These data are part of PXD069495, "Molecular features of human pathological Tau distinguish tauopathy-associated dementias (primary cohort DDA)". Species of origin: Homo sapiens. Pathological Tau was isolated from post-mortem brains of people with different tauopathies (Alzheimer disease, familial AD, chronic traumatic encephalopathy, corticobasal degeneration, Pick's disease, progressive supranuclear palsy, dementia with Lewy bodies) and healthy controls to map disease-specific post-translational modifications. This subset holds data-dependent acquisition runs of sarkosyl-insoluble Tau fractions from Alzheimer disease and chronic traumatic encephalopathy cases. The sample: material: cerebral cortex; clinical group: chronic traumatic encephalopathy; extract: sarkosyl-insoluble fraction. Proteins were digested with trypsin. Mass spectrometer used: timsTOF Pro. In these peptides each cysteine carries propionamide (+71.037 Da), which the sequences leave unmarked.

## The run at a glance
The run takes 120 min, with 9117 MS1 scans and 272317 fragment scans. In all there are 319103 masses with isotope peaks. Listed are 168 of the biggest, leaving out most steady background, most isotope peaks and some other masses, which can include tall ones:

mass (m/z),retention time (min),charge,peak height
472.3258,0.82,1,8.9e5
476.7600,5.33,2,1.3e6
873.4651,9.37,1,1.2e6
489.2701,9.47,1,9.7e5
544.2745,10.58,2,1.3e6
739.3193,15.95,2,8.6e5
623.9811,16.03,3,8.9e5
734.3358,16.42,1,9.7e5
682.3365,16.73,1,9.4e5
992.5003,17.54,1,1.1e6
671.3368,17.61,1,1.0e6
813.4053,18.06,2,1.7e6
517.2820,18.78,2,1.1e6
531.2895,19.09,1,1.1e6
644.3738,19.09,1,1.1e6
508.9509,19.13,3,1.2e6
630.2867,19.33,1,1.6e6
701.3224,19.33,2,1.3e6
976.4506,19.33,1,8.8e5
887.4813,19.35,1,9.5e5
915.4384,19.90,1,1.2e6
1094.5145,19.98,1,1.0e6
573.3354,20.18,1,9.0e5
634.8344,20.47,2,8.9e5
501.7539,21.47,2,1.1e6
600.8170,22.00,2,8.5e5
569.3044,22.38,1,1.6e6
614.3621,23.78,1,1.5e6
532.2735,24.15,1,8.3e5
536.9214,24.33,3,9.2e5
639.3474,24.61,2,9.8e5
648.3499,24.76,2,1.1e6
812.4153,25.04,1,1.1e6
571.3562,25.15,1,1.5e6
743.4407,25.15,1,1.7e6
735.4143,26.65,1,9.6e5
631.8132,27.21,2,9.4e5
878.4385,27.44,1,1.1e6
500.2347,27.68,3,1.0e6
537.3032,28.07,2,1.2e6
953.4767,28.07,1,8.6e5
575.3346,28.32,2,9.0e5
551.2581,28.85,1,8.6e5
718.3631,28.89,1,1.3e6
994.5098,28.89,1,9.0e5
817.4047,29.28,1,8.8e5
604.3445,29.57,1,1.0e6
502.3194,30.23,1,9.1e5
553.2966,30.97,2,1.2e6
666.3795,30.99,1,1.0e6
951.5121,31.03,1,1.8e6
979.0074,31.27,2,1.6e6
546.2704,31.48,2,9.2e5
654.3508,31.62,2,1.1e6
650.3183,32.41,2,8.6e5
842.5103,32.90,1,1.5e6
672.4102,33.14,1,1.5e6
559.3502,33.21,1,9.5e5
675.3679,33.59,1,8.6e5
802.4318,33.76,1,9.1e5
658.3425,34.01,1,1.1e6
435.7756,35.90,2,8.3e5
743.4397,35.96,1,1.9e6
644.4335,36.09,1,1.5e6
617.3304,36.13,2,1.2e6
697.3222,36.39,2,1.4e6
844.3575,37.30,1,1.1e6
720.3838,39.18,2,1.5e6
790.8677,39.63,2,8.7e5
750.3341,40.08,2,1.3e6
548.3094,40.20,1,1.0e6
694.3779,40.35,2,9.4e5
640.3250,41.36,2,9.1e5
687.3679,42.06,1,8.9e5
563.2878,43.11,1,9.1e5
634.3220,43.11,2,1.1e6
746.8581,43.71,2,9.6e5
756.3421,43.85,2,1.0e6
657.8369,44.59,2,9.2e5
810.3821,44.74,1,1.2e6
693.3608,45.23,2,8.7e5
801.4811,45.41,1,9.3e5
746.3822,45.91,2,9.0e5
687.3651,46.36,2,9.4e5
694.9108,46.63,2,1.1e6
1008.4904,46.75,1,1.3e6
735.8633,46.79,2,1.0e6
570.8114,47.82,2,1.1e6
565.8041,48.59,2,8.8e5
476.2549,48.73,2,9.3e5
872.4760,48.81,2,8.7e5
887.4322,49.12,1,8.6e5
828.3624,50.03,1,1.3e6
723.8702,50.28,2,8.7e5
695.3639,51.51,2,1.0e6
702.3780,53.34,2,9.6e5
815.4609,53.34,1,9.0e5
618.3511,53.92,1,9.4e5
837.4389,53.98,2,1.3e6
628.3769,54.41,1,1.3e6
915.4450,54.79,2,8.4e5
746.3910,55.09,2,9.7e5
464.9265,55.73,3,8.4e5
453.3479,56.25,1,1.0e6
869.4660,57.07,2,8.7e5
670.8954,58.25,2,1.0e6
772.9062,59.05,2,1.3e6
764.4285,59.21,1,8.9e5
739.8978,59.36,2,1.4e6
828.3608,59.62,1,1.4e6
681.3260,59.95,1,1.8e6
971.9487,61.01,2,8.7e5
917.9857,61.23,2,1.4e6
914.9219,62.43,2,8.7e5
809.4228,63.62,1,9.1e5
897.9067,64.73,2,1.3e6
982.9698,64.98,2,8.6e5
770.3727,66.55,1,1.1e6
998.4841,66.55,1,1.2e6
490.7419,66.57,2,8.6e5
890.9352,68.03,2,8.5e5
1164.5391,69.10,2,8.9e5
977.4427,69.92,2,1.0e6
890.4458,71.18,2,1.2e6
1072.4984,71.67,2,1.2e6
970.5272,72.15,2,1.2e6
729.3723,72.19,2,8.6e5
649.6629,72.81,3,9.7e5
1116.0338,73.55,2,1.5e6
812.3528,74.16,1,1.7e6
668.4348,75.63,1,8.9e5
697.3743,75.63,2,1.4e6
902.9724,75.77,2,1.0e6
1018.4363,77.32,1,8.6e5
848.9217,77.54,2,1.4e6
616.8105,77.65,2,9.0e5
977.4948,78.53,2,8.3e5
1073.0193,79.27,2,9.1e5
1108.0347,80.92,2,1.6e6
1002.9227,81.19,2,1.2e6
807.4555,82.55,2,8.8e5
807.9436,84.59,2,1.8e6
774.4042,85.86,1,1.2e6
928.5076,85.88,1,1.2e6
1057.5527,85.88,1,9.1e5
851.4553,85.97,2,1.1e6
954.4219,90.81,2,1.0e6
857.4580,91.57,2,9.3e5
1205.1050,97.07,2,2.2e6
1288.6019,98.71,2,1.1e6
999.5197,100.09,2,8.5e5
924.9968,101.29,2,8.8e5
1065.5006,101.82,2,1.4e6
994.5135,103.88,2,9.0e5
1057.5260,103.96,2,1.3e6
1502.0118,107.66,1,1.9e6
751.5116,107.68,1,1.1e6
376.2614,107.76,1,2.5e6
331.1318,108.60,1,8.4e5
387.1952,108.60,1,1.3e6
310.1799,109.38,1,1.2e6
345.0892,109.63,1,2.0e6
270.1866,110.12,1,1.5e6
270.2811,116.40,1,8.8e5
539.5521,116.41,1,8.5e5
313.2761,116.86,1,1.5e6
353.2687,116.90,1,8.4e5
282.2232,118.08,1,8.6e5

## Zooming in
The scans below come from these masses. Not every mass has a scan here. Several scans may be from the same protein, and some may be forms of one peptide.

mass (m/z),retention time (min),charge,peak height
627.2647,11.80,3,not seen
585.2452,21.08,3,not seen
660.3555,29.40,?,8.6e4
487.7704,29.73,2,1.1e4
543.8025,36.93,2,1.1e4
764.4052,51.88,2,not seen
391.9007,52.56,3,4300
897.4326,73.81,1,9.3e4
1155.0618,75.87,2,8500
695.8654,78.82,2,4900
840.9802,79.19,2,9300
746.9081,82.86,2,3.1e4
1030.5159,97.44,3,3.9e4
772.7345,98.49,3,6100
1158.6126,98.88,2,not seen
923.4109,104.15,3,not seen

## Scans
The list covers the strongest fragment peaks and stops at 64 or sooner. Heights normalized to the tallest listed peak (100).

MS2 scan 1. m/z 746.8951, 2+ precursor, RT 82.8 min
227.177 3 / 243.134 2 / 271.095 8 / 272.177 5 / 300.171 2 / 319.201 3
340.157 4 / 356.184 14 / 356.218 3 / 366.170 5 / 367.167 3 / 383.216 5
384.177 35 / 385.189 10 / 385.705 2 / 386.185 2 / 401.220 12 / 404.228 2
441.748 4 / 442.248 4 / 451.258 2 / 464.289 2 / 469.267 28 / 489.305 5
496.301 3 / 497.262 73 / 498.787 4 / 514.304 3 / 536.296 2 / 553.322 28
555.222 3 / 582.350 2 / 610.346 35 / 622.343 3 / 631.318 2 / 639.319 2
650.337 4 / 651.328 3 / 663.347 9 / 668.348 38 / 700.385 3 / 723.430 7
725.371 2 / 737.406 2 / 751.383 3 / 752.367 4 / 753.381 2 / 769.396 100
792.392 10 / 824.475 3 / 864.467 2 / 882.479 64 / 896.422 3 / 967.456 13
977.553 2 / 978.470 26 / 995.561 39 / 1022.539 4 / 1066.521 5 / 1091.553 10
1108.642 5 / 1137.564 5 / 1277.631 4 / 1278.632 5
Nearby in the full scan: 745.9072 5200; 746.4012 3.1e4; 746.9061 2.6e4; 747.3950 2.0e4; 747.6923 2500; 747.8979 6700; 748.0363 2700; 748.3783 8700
Peptide: TLWIWECGITAK selected as M+1, highly likely
From: Ribonuclease inhibitor (RNH1, P13489)
Peak annotations: {"319.201": "y3", "401.220": "b3", "489.305": "y5", "496.301": "b4-H2O", "514.304": "b4", "639.319": "y10++", "663.347": "y6", "700.385": "b5", "792.392": "y7", "978.470": "y8", "1091.553": "y9", "1277.631": "y10", "1278.632": "y10 isotope"}

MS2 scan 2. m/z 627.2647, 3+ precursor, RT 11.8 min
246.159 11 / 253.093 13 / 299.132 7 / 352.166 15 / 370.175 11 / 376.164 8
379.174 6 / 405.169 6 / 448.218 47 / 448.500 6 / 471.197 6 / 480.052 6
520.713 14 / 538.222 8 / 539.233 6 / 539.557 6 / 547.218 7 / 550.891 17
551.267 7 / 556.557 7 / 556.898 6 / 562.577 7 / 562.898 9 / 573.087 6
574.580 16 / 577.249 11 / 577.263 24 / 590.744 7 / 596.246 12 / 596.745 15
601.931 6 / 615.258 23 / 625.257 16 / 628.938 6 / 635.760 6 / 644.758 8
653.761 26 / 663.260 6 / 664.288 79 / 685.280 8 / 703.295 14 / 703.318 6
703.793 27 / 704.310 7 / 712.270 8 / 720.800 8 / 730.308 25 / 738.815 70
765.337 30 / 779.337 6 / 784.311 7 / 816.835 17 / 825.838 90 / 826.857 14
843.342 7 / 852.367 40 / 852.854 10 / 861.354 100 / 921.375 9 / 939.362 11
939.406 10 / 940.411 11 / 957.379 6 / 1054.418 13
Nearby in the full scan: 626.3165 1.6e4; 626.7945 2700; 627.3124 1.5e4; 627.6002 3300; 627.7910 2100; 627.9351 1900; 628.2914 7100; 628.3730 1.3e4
Peptide: SAACAVDHDSSTSESDAR, almost certain
From: Isoform 2 of Ephexin-1 (NGEF, Q8N5V2-2)
Peak annotations: {"246.159": "y2", "253.093": "int. DH", "448.218": "y4", "471.197": "b9++", "550.891": "y15+++", "577.263": "y5", "596.246": "y11++", "596.745": "y11++ isotope", "644.758": "y12-H2O++", "653.761": "y12++", "664.288": "y6", "703.295": "y13++", "730.308": "y14-NH3++", "738.815": "y14++", "765.337": "y7", "816.835": "y15-H2O++", "825.838": "y15++", "852.367": "y8", "852.854": "y16-NH3++", "861.354": "y16++", "921.375": "y9-H2O", "939.406": "y9", "940.411": "y9 isotope", "1054.418": "y10"}

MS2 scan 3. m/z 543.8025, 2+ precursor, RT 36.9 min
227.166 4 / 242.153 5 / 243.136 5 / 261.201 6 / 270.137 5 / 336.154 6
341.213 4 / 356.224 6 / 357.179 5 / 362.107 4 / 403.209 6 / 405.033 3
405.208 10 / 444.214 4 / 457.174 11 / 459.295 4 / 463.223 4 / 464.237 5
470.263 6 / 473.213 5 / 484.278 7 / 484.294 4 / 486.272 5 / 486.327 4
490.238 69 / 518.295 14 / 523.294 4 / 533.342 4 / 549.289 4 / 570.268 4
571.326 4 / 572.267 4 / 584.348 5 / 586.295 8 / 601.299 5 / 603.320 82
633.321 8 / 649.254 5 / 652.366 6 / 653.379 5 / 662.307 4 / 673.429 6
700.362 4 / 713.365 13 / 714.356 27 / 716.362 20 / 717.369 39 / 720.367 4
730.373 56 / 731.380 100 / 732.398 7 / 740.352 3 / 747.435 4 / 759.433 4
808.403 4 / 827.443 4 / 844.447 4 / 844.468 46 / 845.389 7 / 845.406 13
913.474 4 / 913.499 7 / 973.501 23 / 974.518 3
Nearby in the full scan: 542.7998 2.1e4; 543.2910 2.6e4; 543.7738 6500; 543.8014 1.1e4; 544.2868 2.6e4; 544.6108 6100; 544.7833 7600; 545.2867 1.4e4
Peptide: LELQISNNR, almost certain
From: Ribonuclease inhibitor (RNH1, P13489)
Peak annotations: {"243.136": "b2", "356.224": "b3", "403.209": "y3", "473.213": "y4-NH3", "484.278": "b4", "490.238": "y4", "586.295": "y5-NH3", "603.320": "y5", "713.365": "y6-H2O", "714.356": "y6-NH3", "731.380": "y6", "827.443": "y7-NH3", "844.468": "y7", "973.501": "y8"}

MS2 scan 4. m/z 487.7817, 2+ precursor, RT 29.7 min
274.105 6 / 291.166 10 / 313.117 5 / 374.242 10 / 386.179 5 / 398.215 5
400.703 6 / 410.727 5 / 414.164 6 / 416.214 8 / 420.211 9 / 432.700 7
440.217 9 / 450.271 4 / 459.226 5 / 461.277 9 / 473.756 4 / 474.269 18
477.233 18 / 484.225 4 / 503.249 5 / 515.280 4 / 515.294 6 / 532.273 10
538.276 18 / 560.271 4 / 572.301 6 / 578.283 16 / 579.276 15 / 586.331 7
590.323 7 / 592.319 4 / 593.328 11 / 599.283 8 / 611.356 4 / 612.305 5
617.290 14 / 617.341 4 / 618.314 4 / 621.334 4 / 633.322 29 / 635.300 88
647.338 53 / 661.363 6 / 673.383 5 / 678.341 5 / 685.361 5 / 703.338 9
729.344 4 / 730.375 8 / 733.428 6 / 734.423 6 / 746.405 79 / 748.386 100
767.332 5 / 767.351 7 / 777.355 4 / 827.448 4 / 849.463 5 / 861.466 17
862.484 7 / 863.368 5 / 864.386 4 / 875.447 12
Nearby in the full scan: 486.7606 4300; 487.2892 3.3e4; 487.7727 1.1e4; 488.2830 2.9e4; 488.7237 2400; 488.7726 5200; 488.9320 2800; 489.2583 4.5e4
Peptide: LLLGTSGEGK, almost certain
From: Malignant fibrous histiocytoma-amplified sequence 1 (MFHAS1, Q9Y4C4)
Peak annotations: {"274.105": "int. SGE", "459.226": "y5-H2O", "477.233": "y5", "560.271": "y6-H2O", "578.283": "y6", "617.290": "y7-H2O", "635.300": "y7", "730.375": "y8-H2O", "748.386": "y8", "861.466": "y9"}

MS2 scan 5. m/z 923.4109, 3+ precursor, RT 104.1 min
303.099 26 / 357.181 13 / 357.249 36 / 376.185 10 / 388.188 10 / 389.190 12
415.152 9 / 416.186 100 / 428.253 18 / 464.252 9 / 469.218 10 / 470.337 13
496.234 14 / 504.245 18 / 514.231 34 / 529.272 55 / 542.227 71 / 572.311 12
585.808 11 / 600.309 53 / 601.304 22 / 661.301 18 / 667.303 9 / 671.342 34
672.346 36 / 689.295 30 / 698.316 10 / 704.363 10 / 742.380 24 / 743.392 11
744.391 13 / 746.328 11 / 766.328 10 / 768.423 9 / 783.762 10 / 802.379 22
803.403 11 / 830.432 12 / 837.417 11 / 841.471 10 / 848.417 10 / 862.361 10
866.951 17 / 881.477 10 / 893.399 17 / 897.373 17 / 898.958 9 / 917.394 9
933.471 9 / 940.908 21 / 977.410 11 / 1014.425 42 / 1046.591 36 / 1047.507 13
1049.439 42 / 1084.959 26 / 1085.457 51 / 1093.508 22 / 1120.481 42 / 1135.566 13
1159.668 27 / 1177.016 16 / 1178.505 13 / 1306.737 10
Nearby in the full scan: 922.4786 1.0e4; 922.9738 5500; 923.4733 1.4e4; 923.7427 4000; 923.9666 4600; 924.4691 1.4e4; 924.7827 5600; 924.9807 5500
Peptide: (ac)-MELLAAAFSAACAVDHDSSTSESDAR, highly likely
From: Isoform 2 of Ephexin-1 (NGEF, Q8N5V2-2)
Peak annotations: {"303.099": "b2", "388.188": "a3", "416.186": "b3", "529.272": "b4", "572.311": "a5", "600.309": "b5", "671.342": "b6", "742.380": "b7", "917.394": "precursor-H2O+++", "1047.507": "b10", "1049.439": "y20++", "1084.959": "y21++", "1085.457": "y21++ isotope", "1120.481": "y22++", "1177.016": "y23++"}

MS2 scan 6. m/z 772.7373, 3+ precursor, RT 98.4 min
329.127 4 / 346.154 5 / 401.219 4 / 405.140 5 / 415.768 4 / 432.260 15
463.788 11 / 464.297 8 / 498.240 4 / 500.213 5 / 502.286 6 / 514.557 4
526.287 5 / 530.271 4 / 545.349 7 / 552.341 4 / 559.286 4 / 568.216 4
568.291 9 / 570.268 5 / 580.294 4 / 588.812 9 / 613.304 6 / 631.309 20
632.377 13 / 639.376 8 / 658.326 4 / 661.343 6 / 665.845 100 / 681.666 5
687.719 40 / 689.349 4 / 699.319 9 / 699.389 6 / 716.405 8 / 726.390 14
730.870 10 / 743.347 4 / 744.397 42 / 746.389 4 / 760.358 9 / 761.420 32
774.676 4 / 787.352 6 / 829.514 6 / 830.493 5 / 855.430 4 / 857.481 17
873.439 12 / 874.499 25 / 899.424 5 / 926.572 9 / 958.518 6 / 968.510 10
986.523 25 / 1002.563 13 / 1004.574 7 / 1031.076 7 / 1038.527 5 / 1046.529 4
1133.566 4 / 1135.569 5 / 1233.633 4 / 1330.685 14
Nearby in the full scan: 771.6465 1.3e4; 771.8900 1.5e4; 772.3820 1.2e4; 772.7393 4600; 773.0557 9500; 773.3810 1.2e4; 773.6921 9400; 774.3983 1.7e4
Peptide: LLCETLLEPGCQLESLWVK, almost certain
From: Ribonuclease inhibitor (RNH1, P13489)
Peak annotations: {"329.127": "int. PGC", "401.219": "b3", "432.260": "y3", "530.271": "b4", "545.349": "y4", "570.268": "int. PGCQL", "580.294": "y9-NH3++", "588.812": "y9++", "613.304": "b5-H2O", "631.309": "b5", "632.377": "y5", "665.845": "y11++", "716.405": "a6", "726.390": "b6-H2O", "744.397": "b6", "761.420": "y6", "857.481": "b7", "874.499": "y7", "968.510": "b8-H2O", "986.523": "b8", "1002.563": "y8", "1233.633": "y10", "1330.685": "y11"}

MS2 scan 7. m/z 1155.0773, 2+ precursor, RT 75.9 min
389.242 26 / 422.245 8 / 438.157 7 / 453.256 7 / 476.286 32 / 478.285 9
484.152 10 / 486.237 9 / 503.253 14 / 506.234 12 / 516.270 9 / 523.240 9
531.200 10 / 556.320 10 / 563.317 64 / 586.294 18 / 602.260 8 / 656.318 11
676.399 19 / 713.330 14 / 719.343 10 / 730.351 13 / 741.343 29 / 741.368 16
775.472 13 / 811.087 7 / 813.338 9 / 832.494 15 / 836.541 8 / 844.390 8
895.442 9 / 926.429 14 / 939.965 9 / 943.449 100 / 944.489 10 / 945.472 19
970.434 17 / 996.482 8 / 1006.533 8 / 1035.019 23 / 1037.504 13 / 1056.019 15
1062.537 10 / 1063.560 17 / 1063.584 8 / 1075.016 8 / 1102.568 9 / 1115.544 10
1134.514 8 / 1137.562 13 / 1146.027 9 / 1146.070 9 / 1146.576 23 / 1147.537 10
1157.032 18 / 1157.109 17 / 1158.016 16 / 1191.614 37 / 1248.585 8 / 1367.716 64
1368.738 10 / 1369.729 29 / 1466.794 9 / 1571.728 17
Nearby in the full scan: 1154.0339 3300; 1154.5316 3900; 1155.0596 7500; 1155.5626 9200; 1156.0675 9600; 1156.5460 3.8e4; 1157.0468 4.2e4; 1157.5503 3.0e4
Peptide: LSLQNCCLTGAGCGVLSSTLR, highly likely
From: Ribonuclease inhibitor (RNH1, P13489)
Peak annotations: {"476.286": "y4", "563.317": "y5", "676.399": "y6", "713.330": "b6-NH3", "730.351": "b6", "775.472": "y7", "832.494": "y8", "1006.533": "y9", "1063.560": "y10", "1146.070": "precursor-H2O++", "1146.576": "precursor-NH3++", "1191.614": "y12"}

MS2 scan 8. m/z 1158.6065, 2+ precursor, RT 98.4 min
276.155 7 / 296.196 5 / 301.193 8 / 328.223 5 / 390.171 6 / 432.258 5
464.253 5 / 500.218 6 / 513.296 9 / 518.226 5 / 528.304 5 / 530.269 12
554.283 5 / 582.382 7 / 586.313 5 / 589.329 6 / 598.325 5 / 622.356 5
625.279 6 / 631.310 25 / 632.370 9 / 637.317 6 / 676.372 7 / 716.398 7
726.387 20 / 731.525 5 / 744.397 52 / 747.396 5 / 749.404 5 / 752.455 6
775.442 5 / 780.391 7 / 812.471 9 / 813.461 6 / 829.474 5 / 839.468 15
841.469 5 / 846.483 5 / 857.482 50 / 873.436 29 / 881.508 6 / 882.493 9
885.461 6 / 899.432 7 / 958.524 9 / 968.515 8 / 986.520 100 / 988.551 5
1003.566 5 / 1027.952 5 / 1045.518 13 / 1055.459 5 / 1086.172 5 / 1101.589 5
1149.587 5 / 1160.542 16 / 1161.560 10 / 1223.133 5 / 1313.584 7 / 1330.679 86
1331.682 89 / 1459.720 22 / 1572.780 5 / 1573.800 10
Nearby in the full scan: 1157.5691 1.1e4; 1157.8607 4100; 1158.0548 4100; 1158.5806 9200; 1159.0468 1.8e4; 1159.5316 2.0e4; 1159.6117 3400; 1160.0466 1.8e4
The same neutral mass as scan 6, at another charge and at about the same time. Recurring here: scan 6's b4, b5, b6, b7, b8, y3, y5 and y11.
Peptide: LLCETLLEPGCQLESLWVK, highly likely
From: Ribonuclease inhibitor (RNH1, P13489)
Peak annotations: {"328.223": "int. TLL", "432.258": "y3", "518.226": "int. LCET", "530.269": "b4", "631.310": "b5", "632.370": "y5", "716.398": "a6", "726.387": "b6-H2O", "744.397": "b6", "839.468": "b7-H2O", "857.482": "b7", "885.461": "y15-NH3++", "958.524": "a8", "968.515": "b8-H2O", "986.520": "b8", "1045.518": "y17++", "1149.587": "precursor-H2O++", "1330.679": "y11", "1331.682": "y11 isotope", "1459.720": "y12", "1572.780": "y13"}

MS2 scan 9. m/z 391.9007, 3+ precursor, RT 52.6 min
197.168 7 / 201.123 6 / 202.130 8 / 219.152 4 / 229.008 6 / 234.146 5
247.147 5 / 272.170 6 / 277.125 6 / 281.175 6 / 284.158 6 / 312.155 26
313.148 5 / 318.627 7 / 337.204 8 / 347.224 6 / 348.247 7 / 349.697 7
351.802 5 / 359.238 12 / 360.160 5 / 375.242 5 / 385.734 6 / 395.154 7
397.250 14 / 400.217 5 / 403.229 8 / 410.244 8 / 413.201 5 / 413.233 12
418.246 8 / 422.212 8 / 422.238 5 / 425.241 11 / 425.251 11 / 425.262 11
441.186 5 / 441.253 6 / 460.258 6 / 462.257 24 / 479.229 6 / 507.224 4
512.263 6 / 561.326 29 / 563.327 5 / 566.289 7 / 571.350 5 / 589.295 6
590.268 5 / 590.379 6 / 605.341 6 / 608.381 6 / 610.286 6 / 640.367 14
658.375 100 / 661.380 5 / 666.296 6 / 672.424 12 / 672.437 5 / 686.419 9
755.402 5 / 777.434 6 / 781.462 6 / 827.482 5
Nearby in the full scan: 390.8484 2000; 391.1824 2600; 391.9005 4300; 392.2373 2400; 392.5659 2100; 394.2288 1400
Peptide: no reliable match

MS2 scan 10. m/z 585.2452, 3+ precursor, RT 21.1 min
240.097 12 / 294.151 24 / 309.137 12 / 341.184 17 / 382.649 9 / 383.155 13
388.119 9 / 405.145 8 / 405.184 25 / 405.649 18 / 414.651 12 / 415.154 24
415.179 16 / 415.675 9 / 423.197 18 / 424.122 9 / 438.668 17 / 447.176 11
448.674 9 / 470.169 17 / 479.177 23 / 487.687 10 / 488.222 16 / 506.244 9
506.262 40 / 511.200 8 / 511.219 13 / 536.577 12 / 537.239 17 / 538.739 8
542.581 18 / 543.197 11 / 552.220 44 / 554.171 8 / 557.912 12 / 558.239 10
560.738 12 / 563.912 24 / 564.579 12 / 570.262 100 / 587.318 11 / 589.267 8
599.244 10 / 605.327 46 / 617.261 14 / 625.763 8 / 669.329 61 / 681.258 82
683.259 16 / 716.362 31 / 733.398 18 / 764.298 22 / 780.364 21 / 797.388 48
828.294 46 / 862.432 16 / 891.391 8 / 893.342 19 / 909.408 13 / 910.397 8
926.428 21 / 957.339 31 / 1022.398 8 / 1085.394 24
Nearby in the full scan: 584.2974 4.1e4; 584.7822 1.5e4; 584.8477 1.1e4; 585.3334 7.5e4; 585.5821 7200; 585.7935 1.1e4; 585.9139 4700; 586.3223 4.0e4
Peptide: (pyro)-QLSESESSLEM(ox)DDER, about even
From: Coiled-coil domain-containing protein 6 (CCDC6, Q16204), if the peptide is right
Peak annotations: {"405.649": "y6++", "511.200": "b5-NH3", "681.258": "y5", "926.428": "b9-H2O"}

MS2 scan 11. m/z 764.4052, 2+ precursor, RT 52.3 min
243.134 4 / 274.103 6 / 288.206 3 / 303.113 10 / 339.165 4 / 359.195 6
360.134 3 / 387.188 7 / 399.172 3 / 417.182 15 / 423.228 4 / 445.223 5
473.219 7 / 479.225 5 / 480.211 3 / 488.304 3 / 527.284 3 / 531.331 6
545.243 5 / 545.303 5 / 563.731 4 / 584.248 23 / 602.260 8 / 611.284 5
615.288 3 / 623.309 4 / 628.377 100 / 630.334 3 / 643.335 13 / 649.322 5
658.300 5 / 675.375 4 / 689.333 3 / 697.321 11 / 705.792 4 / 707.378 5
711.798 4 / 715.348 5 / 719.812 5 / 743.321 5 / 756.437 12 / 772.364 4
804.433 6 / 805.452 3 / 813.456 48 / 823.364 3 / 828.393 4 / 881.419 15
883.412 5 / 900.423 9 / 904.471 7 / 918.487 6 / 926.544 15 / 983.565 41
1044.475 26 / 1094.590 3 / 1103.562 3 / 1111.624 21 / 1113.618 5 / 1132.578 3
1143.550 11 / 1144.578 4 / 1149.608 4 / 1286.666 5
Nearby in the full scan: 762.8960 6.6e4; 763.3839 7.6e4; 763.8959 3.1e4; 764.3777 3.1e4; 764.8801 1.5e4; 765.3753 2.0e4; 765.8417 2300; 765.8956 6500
Peptide: ELCQGLGQPGSVLR, almost certain
From: Ribonuclease inhibitor (RNH1, P13489)
Peak annotations: {"243.134": "b2", "288.206": "y2", "303.113": "int. CQ", "360.134": "int. CQG", "399.172": "b3-H2O", "417.182": "b3", "473.219": "int. LCQG", "531.331": "y5", "545.243": "b4", "584.248": "b5-H2O", "602.260": "b5", "628.377": "y6", "643.335": "y12++", "715.348": "b6", "756.437": "y7", "772.364": "b7", "813.456": "y8", "883.412": "b8-NH3", "900.423": "b8", "926.544": "y9", "983.565": "y10", "1094.590": "y11-NH3", "1111.624": "y11"}

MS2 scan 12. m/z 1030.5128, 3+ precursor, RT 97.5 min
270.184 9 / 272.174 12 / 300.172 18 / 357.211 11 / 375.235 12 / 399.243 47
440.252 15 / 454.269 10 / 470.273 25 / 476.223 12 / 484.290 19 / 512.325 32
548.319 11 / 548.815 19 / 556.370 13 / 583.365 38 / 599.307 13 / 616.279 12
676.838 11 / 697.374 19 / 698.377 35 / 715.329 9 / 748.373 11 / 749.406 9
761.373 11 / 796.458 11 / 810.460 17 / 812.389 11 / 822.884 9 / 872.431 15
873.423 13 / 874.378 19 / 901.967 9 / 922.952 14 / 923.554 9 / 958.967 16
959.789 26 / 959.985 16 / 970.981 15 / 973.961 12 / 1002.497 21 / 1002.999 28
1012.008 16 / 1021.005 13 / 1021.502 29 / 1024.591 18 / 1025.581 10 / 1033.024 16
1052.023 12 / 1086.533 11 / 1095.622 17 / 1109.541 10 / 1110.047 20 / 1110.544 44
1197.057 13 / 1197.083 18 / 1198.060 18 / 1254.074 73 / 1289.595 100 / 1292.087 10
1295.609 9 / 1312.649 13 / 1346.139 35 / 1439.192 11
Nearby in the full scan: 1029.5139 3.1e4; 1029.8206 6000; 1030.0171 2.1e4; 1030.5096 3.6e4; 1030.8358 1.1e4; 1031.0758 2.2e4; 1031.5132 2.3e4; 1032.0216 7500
Peptide: VLWLADCDVSDSSCSSLAATLLANHSLR, almost certain
From: Ribonuclease inhibitor (RNH1, P13489)
Peak annotations: {"272.174": "int. LW-CO", "300.172": "int. LW", "357.211": "int. LAAT", "375.235": "y3", "399.243": "b3", "484.290": "int. LWLA", "512.325": "b4", "548.319": "y10++", "583.365": "b5", "697.374": "y6", "698.377": "b6", "810.460": "y7", "872.431": "b7", "923.554": "y8", "958.967": "y18++", "959.789": "y26+++", "1002.497": "y19++", "1002.999": "y19++ isotope", "1024.591": "y9", "1052.023": "y20++", "1086.533": "b9", "1095.622": "y10", "1109.541": "y21++", "1110.047": "y21++ isotope", "1110.544": "y21++ 2nd isotope", "1254.074": "y23++", "1289.595": "y24++", "1346.139": "y25++", "1439.192": "y26++"}

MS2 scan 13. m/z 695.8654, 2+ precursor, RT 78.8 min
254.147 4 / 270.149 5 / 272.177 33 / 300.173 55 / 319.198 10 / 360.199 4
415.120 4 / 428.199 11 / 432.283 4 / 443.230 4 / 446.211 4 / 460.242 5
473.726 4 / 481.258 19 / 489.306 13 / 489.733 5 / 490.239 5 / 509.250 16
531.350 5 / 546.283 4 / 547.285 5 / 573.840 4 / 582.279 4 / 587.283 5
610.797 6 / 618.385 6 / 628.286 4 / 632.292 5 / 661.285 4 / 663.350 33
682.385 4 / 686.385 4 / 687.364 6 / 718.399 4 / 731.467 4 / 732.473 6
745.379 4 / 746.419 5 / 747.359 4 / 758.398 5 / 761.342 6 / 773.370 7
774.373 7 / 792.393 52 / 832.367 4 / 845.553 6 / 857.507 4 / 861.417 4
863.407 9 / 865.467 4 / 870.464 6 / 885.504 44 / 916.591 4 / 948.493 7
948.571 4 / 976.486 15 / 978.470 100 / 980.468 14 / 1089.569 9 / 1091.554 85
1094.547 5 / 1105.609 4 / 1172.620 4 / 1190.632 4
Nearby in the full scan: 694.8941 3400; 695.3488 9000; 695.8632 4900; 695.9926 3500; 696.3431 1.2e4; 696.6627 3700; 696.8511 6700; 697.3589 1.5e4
Peptide: LWIWECGITAK, almost certain
From: Ribonuclease inhibitor (RNH1, P13489)
Peak annotations: {"272.177": "a2", "300.173": "b2", "319.198": "y3", "432.283": "y4", "446.211": "int. CGIT", "489.306": "y5", "489.733": "y8++", "490.239": "y8++ isotope", "546.283": "y9++", "663.350": "y6", "774.373": "y7-H2O", "792.393": "y7", "978.470": "y8", "1091.554": "y9"}

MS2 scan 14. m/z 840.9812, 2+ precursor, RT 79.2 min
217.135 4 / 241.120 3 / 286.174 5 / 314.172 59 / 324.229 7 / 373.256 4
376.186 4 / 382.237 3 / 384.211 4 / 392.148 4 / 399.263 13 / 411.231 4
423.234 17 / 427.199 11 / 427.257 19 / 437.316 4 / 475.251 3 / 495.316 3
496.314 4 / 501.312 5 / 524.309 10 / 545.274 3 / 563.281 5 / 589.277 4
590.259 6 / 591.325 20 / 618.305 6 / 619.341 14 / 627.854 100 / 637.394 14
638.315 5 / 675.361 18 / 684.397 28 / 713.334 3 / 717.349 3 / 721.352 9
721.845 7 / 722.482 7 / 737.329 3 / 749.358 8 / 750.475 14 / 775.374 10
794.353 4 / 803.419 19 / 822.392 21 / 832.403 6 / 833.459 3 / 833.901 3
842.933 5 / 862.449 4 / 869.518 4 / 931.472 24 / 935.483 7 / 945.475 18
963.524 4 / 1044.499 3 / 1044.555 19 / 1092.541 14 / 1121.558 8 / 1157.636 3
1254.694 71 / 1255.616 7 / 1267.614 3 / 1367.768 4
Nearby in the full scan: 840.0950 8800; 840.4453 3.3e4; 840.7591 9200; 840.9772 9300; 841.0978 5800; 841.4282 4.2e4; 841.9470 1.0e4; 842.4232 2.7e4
Peptide: AELLPLLQQCQVVR, almost certain
From: Ribonuclease inhibitor (RNH1, P13489)
Peak annotations: {"286.174": "a3", "314.172": "b3", "324.229": "int. LLP", "373.256": "y3", "399.263": "a4", "427.257": "b4", "437.316": "int. LLPL", "496.314": "a5", "501.312": "y4", "524.309": "b5", "619.341": "y10-NH3++", "627.854": "y10++", "637.394": "b6", "675.361": "y5", "684.397": "y11++", "722.482": "a7", "750.475": "b7", "803.419": "y6", "931.472": "y7", "1044.555": "y8", "1157.636": "y9", "1254.694": "y10", "1367.768": "y11"}

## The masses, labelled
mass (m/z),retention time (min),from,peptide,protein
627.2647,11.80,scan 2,SAACAVDHDSSTSESDAR,NGEF
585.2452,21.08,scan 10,(pyro)-QLSESESSLEM(ox)DDER (uncertain),"CCDC6, if the peptide is right"
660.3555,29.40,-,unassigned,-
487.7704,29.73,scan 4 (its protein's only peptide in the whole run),LLLGTSGEGK,MFHAS1 (rests on one peptide)
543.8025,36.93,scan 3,LELQISNNR,RNH1
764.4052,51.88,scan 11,ELCQGLGQPGSVLR,RNH1
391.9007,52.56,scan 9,unassigned,-
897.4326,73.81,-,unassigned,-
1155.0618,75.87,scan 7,LSLQNCCLTGAGCGVLSSTLR,RNH1
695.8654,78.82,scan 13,LWIWECGITAK,RNH1
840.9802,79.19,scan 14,AELLPLLQQCQVVR,RNH1
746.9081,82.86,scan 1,TLWIWECGITAK selected as M+1,RNH1
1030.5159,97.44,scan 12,VLWLADCDVSDSSCSSLAATLLANHSLR,RNH1
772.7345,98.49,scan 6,LLCETLLEPGCQLESLWVK,RNH1
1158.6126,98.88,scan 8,LLCETLLEPGCQLESLWVK,RNH1
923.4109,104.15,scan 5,(ac)-MELLAAAFSAACAVDHDSSTSESDAR,NGEF

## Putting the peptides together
- Scans 1, 3, 6, 7, 8, 11, 12, 13 and 14: 8 peptides of Ribonuclease inhibitor (RNH1, P13489). These scans cover residues 21-34, 90-110, 260-271, 303-321, 344-352 and 360-401 of its 461 residues.
- Scans 2 and 5: 2 peptides of Isoform 2 of Ephexin-1 (NGEF, Q8N5V2-2). These scans cover residues 1-26 of its 238 residues.